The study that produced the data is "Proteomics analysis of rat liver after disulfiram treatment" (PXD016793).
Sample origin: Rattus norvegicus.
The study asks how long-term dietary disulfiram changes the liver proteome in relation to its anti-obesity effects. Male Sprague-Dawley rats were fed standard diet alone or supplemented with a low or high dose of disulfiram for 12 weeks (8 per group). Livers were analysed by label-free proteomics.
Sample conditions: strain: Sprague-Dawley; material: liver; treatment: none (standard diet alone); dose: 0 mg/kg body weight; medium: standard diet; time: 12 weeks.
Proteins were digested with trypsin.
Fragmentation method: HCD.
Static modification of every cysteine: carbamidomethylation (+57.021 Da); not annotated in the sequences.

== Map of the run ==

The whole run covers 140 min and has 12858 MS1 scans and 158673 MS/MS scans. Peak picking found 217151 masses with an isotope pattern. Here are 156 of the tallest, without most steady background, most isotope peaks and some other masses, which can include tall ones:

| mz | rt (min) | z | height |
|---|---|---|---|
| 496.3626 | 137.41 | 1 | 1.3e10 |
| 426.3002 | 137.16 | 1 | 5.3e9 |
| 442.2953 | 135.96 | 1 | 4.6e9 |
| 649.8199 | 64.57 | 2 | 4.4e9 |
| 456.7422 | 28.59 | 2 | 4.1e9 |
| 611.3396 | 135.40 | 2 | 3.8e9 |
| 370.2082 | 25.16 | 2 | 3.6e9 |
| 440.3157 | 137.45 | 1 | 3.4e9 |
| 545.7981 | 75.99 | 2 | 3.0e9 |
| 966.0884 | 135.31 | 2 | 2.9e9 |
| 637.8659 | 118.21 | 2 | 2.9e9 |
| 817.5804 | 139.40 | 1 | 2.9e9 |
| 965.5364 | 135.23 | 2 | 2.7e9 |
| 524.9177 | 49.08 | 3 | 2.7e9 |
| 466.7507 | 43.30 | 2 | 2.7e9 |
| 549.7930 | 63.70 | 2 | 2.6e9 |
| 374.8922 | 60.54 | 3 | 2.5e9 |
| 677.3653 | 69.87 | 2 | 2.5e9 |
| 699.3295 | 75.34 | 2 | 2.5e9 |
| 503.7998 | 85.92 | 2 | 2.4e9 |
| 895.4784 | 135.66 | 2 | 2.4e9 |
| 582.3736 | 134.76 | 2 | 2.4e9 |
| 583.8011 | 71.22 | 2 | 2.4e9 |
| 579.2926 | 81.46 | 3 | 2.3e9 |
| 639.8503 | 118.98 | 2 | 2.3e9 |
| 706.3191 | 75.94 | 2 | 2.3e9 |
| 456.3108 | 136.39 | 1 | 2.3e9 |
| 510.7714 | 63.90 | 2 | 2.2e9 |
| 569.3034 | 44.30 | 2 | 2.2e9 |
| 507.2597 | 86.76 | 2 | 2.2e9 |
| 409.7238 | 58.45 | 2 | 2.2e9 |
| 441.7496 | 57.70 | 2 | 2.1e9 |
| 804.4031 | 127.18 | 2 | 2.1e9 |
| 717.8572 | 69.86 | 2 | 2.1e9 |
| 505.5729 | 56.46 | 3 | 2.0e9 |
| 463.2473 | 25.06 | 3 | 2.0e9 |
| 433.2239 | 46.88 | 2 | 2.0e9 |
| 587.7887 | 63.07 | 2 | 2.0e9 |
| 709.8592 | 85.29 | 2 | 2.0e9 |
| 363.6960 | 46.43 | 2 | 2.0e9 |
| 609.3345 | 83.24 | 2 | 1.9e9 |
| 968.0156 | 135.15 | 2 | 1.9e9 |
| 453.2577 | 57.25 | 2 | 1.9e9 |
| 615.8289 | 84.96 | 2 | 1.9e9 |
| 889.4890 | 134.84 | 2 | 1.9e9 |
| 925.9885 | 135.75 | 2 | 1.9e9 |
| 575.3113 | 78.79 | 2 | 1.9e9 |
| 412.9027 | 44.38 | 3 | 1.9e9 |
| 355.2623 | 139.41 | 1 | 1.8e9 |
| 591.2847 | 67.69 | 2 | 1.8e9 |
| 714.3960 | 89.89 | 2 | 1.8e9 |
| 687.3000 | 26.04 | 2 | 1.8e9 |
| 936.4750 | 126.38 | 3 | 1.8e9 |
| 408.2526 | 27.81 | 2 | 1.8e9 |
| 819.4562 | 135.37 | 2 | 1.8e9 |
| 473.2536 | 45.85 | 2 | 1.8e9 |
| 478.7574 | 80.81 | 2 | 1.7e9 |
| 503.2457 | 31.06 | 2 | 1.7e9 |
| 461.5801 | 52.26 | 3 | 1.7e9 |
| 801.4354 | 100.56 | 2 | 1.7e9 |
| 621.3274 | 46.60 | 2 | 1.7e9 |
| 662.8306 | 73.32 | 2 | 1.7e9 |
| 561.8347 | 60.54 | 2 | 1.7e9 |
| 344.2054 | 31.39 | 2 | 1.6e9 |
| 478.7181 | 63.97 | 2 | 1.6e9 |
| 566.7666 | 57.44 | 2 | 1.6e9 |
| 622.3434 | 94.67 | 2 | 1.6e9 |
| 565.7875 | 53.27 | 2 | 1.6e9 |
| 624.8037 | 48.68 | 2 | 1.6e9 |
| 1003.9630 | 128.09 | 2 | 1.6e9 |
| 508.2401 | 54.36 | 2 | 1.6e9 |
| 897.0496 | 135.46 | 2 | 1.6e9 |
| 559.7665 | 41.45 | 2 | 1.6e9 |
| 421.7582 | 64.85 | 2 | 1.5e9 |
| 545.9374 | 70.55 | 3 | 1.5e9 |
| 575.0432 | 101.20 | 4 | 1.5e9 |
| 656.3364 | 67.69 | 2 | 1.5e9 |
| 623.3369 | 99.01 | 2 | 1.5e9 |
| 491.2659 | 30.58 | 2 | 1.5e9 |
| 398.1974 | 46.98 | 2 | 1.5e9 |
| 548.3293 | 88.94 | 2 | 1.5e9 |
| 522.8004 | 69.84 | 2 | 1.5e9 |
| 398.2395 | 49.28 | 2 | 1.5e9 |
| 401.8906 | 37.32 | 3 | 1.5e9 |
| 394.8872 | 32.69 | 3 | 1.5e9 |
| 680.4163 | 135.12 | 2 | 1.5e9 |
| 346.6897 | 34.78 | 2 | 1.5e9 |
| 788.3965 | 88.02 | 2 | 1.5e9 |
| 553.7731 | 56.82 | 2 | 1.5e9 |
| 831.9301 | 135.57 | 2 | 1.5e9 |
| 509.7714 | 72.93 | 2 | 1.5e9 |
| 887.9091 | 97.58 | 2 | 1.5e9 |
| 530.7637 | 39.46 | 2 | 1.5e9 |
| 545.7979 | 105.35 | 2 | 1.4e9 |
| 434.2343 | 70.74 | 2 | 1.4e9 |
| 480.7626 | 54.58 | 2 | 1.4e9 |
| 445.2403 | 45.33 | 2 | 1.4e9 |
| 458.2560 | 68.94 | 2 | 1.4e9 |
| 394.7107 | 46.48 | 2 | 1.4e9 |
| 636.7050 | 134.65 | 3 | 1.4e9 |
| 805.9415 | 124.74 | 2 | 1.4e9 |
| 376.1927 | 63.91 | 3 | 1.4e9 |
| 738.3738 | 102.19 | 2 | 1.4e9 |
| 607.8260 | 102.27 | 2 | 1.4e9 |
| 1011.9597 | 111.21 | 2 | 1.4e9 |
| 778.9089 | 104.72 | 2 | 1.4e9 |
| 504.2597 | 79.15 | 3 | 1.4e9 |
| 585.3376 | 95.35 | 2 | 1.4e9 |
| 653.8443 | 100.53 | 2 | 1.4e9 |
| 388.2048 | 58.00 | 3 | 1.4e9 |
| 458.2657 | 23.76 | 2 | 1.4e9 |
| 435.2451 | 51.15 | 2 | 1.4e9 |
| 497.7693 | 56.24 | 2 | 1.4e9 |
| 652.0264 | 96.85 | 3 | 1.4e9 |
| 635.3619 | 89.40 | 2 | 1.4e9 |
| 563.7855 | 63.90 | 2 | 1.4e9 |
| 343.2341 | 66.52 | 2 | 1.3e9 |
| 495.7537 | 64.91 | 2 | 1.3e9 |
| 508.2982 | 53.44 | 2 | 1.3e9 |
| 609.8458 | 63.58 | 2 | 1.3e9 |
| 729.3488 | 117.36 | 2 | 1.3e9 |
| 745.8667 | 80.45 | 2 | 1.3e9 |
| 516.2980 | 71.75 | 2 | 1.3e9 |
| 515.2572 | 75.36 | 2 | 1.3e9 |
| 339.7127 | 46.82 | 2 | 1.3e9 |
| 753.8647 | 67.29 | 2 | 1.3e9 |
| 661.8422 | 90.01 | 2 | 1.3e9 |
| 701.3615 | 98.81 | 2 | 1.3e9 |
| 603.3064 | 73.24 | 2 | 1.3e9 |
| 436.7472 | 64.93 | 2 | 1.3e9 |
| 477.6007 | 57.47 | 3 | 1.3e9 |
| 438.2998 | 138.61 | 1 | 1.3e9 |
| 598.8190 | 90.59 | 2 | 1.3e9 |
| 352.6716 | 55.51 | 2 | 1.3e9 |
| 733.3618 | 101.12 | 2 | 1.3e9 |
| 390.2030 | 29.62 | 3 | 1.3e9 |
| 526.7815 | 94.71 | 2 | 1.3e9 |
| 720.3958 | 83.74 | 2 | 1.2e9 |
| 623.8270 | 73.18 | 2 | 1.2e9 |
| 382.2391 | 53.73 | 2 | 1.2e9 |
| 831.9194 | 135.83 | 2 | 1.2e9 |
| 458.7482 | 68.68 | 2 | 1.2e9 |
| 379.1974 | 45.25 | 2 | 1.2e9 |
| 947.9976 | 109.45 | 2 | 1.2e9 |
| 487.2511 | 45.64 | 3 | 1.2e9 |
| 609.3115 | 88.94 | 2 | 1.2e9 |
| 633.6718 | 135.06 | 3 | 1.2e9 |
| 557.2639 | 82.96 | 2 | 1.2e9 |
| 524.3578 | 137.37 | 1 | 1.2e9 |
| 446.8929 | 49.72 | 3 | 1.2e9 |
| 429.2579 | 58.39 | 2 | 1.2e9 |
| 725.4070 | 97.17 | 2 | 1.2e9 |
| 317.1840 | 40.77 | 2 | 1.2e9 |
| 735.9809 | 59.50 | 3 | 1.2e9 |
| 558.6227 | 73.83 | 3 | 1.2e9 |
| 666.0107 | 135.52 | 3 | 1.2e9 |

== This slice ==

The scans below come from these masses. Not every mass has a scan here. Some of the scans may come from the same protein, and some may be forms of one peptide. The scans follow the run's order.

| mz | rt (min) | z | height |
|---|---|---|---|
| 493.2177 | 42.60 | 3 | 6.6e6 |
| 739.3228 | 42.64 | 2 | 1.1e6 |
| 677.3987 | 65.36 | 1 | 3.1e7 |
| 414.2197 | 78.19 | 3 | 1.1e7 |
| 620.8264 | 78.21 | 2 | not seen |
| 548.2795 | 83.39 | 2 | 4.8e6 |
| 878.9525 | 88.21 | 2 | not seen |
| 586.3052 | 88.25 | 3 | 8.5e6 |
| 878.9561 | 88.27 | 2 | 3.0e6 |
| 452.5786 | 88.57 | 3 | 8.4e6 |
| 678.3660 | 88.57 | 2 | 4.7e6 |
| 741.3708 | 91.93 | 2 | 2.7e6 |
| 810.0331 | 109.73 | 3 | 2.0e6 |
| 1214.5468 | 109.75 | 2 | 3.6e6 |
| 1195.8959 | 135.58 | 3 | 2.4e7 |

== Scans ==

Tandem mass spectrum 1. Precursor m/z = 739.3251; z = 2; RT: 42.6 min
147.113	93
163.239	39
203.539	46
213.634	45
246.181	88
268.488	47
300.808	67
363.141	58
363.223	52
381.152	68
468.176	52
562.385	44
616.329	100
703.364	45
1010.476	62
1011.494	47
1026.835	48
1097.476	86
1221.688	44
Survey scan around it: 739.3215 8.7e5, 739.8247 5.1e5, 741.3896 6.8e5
Sequence: ENHSCFSPGSEVK (0.99)
Ions assigned:
616.329	y6
147.113	y1
246.181	y2
1097.476	y10
381.152	b3
1010.476	y9
363.141	b3-H2O
468.176	b4
703.364	y7

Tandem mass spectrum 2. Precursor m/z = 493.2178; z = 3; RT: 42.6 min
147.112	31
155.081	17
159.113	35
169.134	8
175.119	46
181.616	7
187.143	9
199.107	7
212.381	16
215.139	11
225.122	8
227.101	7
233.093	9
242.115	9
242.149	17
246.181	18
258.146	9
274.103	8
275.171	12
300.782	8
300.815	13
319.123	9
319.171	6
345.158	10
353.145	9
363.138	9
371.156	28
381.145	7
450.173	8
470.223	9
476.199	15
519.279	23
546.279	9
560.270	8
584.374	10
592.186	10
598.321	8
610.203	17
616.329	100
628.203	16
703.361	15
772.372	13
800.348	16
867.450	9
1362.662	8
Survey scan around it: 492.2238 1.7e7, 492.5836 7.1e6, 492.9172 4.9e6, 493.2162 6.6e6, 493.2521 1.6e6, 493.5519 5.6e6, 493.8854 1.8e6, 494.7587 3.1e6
Same neutral mass as scan 1, in a different charge state and at about the same time. The peaks in common include scan 1's y1, y2, y6 and y7.
Sequence: ENHSCFSPGSEVK (0.99)
Ions assigned:
616.329	y6
147.112	y1
371.156	int. PGSE
519.279	y5
246.181	y2
610.203	b5-H2O
703.361	y7
363.138	b3-H2O
242.115	int. SPG
470.223	int. PGSEV
274.103	int. GSE
598.321	y6-H2O
450.173	b4-H2O

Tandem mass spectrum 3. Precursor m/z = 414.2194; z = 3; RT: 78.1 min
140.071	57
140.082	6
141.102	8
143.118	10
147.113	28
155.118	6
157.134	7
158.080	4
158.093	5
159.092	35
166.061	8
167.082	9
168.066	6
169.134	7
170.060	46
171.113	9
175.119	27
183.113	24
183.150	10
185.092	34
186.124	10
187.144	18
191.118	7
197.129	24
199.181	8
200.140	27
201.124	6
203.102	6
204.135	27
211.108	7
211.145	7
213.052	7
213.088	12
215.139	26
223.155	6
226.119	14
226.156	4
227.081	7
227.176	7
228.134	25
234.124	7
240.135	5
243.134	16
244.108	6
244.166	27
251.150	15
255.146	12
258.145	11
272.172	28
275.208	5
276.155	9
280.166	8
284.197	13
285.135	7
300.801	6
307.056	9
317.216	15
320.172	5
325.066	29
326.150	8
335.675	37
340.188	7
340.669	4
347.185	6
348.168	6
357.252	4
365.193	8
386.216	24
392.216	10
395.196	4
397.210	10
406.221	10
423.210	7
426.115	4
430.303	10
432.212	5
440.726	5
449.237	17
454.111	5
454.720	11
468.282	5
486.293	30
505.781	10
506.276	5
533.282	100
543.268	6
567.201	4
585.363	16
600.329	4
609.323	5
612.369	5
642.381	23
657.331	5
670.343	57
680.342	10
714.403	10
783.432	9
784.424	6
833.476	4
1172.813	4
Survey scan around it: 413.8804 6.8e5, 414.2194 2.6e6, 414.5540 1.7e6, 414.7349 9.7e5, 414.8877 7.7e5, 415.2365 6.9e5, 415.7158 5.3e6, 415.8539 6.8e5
Sequence: ETLNLHFNPR (0.99)
Ions assigned:
533.282	y4
670.343	y5
335.675	y5++
272.172	y2
175.119	y1
386.216	y3
449.237	y7++
255.146	y2-NH3
213.088	b2-H2O
392.216	y6++
505.781	y8++
783.432	y6
365.193	int. NLH
203.102	a2
440.726	y7-NH3++
158.093	y1-NH3

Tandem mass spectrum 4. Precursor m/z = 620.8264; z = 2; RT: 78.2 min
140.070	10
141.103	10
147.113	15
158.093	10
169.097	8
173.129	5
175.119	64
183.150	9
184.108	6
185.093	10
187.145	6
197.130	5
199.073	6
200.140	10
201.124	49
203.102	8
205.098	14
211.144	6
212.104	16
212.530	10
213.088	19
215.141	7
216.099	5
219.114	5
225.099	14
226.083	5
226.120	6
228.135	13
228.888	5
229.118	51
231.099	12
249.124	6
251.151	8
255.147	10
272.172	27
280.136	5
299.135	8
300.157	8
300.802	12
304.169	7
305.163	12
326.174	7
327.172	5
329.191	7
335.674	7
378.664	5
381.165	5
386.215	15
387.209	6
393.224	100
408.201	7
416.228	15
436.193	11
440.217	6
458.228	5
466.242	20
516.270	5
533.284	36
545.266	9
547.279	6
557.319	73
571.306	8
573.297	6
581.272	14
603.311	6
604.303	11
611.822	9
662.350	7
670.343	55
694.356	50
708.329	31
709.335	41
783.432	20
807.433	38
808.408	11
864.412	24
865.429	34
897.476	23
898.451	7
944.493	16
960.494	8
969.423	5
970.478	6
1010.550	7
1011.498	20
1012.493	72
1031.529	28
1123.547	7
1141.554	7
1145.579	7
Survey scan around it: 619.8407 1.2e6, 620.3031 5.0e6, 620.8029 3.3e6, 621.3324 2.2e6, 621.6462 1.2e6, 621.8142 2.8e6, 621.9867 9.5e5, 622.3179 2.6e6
Same neutral mass as scan 3, in a different charge state and at about the same time. Shared peaks include that scan's y1, y2, y3, y4, y5, y5++ and y6.
Sequence: ETLNLHFNPR (0.99)
Ions assigned:
175.119	y1
670.343	y5
533.284	y4
272.172	y2
897.476	y7
783.432	y6
213.088	b2-H2O
386.215	y3
231.099	b2
158.093	y1-NH3
255.147	y2-NH3
611.822	precursor-H2O++
571.306	b5
203.102	a2
1010.550	y8
326.174	b3-H2O
335.674	y5++
440.217	b4-H2O
458.228	b4

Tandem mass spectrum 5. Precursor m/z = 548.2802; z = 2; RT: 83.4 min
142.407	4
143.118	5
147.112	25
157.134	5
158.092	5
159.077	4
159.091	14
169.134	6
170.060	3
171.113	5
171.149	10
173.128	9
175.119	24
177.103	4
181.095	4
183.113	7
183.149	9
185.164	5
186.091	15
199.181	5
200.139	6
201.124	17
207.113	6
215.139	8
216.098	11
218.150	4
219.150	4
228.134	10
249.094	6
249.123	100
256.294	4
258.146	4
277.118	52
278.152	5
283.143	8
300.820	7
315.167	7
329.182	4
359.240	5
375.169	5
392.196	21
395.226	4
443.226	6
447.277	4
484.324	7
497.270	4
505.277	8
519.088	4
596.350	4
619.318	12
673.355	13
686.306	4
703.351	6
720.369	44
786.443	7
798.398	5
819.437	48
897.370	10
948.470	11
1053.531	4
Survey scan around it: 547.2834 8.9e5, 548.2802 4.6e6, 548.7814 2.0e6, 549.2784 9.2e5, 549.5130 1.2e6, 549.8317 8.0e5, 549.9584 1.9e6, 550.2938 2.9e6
Sequence: FEVTNLNMK (0.99)
Ions assigned:
249.123	a2
277.118	b2
819.437	y7
720.369	y6
147.112	y1
392.196	y3
201.124	int. VT
619.318	y5
948.470	y8
216.098	int. TN
228.134	int. NL
173.128	int. VT-CO
505.277	y4
183.113	int. VT-H2O
315.167	int. VTN
200.139	int. NL-CO
443.226	int. TNLN
703.351	y6-NH3
278.152	y2
375.169	y3-NH3
329.182	int. TNL

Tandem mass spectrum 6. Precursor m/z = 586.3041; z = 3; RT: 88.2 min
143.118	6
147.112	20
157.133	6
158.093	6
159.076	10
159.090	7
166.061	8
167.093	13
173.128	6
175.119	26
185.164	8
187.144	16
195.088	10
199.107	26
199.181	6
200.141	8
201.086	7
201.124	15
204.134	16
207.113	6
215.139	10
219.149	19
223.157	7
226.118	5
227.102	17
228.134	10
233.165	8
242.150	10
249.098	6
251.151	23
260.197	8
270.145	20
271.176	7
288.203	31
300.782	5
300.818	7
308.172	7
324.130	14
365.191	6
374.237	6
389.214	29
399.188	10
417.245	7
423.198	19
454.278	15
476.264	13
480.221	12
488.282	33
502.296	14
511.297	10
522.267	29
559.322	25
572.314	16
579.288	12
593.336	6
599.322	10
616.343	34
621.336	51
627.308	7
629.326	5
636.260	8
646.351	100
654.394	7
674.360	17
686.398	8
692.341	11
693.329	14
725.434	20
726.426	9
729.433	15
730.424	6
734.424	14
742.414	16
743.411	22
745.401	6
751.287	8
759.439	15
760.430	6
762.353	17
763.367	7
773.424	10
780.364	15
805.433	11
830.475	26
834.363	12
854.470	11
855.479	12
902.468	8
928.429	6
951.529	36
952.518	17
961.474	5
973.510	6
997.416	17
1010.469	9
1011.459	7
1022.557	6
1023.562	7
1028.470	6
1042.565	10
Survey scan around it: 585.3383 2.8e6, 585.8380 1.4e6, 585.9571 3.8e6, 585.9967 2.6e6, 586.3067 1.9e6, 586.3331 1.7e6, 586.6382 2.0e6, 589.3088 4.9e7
Sequence: IHNDVNSFTINLGQGK (0.99)
Ions assigned:
616.343	y6
389.214	y4
830.475	y8
251.151	b2
147.112	y1
762.353	b7-H2O
204.134	y2
729.433	y7
780.364	b7
693.329	b6
502.296	y5
480.221	b4
579.288	b5
599.322	y6-NH3
1010.469	b9-H2O
1011.459	b9-NH3
223.157	a2
365.191	b3
1028.470	b9

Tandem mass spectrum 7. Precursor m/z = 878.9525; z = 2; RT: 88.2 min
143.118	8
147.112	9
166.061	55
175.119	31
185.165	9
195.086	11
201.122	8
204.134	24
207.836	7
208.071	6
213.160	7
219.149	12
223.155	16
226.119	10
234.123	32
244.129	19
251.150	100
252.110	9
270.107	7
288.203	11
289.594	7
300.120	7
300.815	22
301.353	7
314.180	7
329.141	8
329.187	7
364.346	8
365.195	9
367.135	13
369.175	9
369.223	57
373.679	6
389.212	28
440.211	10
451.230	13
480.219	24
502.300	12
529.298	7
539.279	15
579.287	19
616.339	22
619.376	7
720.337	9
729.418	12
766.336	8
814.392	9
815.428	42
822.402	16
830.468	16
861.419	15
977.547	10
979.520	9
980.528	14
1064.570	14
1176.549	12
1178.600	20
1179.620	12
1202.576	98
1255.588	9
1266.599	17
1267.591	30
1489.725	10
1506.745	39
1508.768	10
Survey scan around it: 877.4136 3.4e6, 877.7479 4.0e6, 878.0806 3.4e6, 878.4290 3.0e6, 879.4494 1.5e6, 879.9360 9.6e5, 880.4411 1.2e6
Same neutral mass as scan 6, at another charge and at about the same time. Shared peaks include that scan's b5, y1, y2, y4, y5, y6, y7 and y8.
Sequence: IHNDVNSFTINLGQGK (0.99)
Ions assigned:
251.150	b2
1506.745	y14
389.212	y4
204.134	y2
480.219	b4
616.339	y6
1178.600	y11
579.287	b5
822.402	y15++
223.155	a2
830.468	y8
1064.570	y10
367.135	int. HND
729.418	y7
502.300	y5
977.547	y9
1489.725	y14-NH3
1255.588	b11
147.112	y1
365.195	b3
314.180	y3-H2O

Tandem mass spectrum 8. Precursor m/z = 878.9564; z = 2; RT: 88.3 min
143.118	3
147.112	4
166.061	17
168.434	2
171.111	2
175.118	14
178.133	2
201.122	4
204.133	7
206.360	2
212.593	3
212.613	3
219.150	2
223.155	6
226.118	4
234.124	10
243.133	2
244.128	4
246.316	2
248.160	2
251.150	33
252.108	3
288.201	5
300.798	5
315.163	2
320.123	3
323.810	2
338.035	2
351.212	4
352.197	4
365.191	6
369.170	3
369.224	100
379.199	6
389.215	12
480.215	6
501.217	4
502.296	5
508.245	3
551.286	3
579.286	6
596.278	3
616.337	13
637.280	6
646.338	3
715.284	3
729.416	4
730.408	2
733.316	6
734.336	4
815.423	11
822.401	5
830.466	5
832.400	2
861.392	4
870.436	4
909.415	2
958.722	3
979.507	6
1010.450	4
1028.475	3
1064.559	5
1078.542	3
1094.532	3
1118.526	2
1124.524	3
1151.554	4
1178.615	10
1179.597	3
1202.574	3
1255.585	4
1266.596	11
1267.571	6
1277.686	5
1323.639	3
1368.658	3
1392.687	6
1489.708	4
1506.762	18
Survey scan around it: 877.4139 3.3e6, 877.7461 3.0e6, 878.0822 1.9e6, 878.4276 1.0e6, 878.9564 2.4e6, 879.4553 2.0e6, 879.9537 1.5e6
Same neutral mass as scan 6, in a different charge state and at about the same time. Recurring here: that scan's b9, y1, y2, y4, y5, y6, y7 and y8.
Sequence: IHNDVNSFTINLGQGK (0.99)
Ions assigned:
251.150	b2
1506.762	y14
616.337	y6
389.215	y4
1178.615	y11
204.133	y2
223.155	a2
480.215	b4
365.191	b3
579.286	b5
1392.687	y13
830.466	y8
1064.559	y10
822.401	y15++
1277.686	y12
502.296	y5
729.416	y7
1010.450	b9-H2O
147.112	y1
1255.585	b11
870.436	precursor-NH3++
1489.708	y14-NH3
1028.475	b9
1124.524	b10-NH3
1368.658	b12
315.163	y3-NH3
909.415	b8-H2O

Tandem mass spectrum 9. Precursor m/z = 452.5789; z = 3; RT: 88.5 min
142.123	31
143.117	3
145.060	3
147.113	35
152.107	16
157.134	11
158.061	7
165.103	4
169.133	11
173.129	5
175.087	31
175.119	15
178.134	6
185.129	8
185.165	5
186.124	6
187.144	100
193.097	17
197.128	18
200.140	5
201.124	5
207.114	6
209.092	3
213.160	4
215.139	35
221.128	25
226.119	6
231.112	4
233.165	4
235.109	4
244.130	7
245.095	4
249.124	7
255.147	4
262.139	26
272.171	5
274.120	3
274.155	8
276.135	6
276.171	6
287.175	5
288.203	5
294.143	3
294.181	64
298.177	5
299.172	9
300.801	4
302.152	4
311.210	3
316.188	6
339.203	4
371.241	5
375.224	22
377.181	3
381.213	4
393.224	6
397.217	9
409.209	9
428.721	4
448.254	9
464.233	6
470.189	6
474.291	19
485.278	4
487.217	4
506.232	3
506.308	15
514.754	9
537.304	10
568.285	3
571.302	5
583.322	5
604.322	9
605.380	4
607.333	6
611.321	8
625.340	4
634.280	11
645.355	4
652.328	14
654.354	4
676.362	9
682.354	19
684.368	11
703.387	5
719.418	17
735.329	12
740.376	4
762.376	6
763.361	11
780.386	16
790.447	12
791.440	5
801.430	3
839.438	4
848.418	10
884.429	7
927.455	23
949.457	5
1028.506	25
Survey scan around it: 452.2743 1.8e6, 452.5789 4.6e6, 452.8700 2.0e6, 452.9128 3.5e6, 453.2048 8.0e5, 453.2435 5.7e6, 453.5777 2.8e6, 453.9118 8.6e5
Sequence: LTLTFQDKDFK (0.99)
Ions assigned:
187.144	a2
294.181	y2
215.139	b2
147.113	y1
1028.506	y8
927.455	y7
197.128	b2-H2O
780.386	y6
652.328	y5
763.361	y6-NH3
537.304	y4
514.754	y8++
409.209	y3
276.171	y2-H2O
464.233	y7++
762.376	y6-H2O
316.188	int. TLT
298.177	int. TLT-H2O
571.302	y9++
487.217	int. QDKD
377.181	int. TFQ
Likely co-fragmented peptide: LANVLFAR (2+, m/z 452.27): y1 175.119, b2 185.129, b3 299.172, y3 393.224, y4 506.308, y5 605.380, y6 719.418

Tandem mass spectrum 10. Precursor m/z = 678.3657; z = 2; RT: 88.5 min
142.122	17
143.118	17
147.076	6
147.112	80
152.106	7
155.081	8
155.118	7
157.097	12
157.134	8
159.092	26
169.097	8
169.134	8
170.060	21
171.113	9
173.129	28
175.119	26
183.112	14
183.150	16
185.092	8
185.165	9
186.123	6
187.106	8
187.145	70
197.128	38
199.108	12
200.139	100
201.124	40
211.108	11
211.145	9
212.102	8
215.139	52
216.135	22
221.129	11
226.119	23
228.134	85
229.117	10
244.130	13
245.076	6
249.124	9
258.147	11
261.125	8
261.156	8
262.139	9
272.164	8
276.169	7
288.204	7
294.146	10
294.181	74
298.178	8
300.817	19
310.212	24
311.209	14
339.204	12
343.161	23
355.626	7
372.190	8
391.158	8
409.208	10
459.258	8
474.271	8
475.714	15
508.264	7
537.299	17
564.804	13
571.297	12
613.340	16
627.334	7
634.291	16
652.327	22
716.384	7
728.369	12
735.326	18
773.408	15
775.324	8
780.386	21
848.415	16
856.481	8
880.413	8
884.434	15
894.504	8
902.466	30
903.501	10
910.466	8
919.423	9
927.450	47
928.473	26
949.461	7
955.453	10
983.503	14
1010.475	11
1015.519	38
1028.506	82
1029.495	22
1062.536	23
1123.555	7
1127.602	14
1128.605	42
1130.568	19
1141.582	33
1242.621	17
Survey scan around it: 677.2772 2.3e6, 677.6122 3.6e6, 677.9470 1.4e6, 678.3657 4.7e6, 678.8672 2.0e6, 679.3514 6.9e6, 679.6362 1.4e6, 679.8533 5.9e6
Same neutral mass as scan 9, at another charge and at about the same time. The peaks in common include that scan's y2, y3, y4, y5, y6, y7, y8 and y9++.
Sequence: LTLTFQDKDFK (0.99)
Ions assigned:
1028.506	y8
147.112	y1
294.181	y2
187.145	a2
215.139	b2
927.450	y7
197.128	b2-H2O
1141.582	y9
310.212	b3-H2O
1062.536	b9
652.327	y5
780.386	y6
537.299	y4
1242.621	y10
571.297	y9++
1010.475	y8-H2O
409.208	y3
372.190	int. QDK
391.158	int. FQD
474.271	b8++
276.169	y2-H2O
Likely co-fragmented peptide: LNDLEDALQQAK (2+, m/z 679.35): b2 228.134, b3 343.161, y7 773.408, b8 884.434, y10 1130.568

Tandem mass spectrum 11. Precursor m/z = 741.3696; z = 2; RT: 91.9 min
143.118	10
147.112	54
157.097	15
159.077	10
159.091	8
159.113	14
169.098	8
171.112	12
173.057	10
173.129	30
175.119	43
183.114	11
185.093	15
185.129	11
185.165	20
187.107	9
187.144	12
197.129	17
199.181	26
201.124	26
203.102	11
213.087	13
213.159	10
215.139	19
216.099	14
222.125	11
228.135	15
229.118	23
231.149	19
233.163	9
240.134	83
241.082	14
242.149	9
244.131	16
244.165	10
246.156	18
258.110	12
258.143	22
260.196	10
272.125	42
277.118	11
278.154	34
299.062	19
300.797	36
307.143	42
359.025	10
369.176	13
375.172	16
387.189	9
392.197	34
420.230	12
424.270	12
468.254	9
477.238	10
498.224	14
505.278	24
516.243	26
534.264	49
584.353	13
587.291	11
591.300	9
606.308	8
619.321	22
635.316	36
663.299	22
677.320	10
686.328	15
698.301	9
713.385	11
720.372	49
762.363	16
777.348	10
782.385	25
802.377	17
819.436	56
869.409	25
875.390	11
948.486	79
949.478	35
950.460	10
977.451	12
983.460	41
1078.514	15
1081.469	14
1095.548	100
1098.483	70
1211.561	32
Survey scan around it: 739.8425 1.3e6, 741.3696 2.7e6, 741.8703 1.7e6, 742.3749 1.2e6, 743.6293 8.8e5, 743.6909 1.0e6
Against scan 5, the neutral mass is about 386.18 Da heavier. The peaks in common include scan 5's y1, y2, y3, y4, y5, y6, y7 and y8. Shifted by that mass: scan 5's b2 to 663.299 (b5 here).
Sequence: [+42.0106]-SEKFEVTNLNMK (0.99)
Ions assigned:
1095.548	y9
948.486	y8
819.436	y7
147.112	y1
720.372	y6
534.264	b4
278.154	y2
392.197	y3
516.243	b4-H2O
505.278	y4
663.299	b5
619.321	y5
762.363	b6
375.172	y3-NH3
1078.514	y9-NH3
241.082	b2-H2O
369.176	b3-H2O
977.451	b8
387.189	b3

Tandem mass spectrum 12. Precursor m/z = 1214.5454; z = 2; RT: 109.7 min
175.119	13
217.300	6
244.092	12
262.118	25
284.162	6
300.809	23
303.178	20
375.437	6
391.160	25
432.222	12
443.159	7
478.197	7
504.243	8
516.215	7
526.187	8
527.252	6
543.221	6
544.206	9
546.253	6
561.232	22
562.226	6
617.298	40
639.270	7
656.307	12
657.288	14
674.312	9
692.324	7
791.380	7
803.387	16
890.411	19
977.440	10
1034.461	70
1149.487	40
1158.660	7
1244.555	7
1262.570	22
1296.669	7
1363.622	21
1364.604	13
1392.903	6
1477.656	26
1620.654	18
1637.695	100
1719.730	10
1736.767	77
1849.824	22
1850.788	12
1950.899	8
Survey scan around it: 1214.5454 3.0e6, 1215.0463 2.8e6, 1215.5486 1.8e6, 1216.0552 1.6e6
Sequence: FNESTIVCNTLDGSSWGQEQR (0.99)
Ions assigned:
1637.695	y14
1736.767	y15
1034.461	y9
617.298	y5
1149.487	y10
1477.656	y13
262.118	b2
391.160	b3
561.232	b5-H2O
1849.824	y16
1262.570	y11
1363.622	y12
303.178	y2
890.411	y7
1620.654	y14-NH3
803.387	y6
175.119	y1
244.092	int. NE
1850.788	b17-H2O
432.222	y3
977.440	y8
1719.730	y15-NH3
674.312	b6-H2O
1950.899	y17
1244.555	y11-H2O
478.197	b4
692.324	b6
791.380	b7

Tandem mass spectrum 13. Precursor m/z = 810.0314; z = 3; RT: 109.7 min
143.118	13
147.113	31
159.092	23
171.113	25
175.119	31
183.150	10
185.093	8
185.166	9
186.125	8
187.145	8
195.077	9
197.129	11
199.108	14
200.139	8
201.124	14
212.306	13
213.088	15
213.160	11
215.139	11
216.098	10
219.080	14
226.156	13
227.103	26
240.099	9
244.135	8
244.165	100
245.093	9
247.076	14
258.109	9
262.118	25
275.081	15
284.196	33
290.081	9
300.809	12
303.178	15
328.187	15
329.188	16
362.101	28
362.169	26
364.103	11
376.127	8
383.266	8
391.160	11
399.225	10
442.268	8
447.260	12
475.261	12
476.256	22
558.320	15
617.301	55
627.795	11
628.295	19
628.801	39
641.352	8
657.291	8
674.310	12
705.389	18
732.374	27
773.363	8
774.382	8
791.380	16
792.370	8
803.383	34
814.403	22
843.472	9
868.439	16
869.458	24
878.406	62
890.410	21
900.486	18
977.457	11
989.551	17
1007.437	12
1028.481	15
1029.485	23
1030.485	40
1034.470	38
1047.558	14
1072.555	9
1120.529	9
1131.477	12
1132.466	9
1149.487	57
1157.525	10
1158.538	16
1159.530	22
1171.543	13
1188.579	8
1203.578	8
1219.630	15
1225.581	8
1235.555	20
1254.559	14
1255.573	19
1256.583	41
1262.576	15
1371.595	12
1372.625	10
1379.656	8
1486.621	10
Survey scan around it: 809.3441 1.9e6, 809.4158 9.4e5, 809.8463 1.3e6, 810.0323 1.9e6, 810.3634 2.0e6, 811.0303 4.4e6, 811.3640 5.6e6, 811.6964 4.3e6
The same neutral mass as scan 12, at another charge and at about the same time. The peaks in common include scan 12's y2, y5, y6, y7, y8, y9, y10 and y11.
Sequence: FNESTIVCNTLDGSSWGQEQR (0.99)
Ions assigned:
1149.487	y10
617.301	y5
1034.470	y9
803.383	y6
175.119	y1
262.118	b2
159.092	immonium W
890.410	y7
791.380	b7
1262.576	y11
303.178	y2
674.310	b6-H2O
1131.477	y10-H2O
391.160	b3
977.457	y8
1132.466	y10-NH3
245.093	b2-NH3
376.127	int. CNT

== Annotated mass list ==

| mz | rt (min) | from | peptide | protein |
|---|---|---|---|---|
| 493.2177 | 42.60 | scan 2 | ENHSCFSPGSEVK | Lgals2 |
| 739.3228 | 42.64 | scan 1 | ENHSCFSPGSEVK | Lgals2 |
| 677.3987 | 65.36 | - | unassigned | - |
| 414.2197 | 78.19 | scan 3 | ETLNLHFNPR | Lgals2 |
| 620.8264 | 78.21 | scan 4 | ETLNLHFNPR | Lgals2 |
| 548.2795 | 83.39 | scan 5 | FEVTNLNMK | Lgals2 |
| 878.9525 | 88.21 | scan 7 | IHNDVNSFTINLGQGK | Lgals2 |
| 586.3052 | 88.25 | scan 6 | IHNDVNSFTINLGQGK | Lgals2 |
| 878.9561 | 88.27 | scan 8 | IHNDVNSFTINLGQGK | Lgals2 |
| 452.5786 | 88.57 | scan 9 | LTLTFQDKDFK | Lgals2 |
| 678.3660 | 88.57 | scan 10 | LTLTFQDKDFK | Lgals2 |
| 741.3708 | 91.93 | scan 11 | [+42.0106]-SEKFEVTNLNMK | Lgals2 |
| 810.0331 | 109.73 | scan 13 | FNESTIVCNTLDGSSWGQEQR | Lgals2 |
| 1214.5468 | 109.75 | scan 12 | FNESTIVCNTLDGSSWGQEQR | Lgals2 |
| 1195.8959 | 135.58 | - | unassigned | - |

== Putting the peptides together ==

- Scans 1, 2, 3, 4, 5, 6, 7, 8, 9, 10, 11, 12 and 13: 7 peptides of Galectin-2 (Lgals2, Q9Z144). These scans cover residues 2-13 and 24-94 of its 130 residues.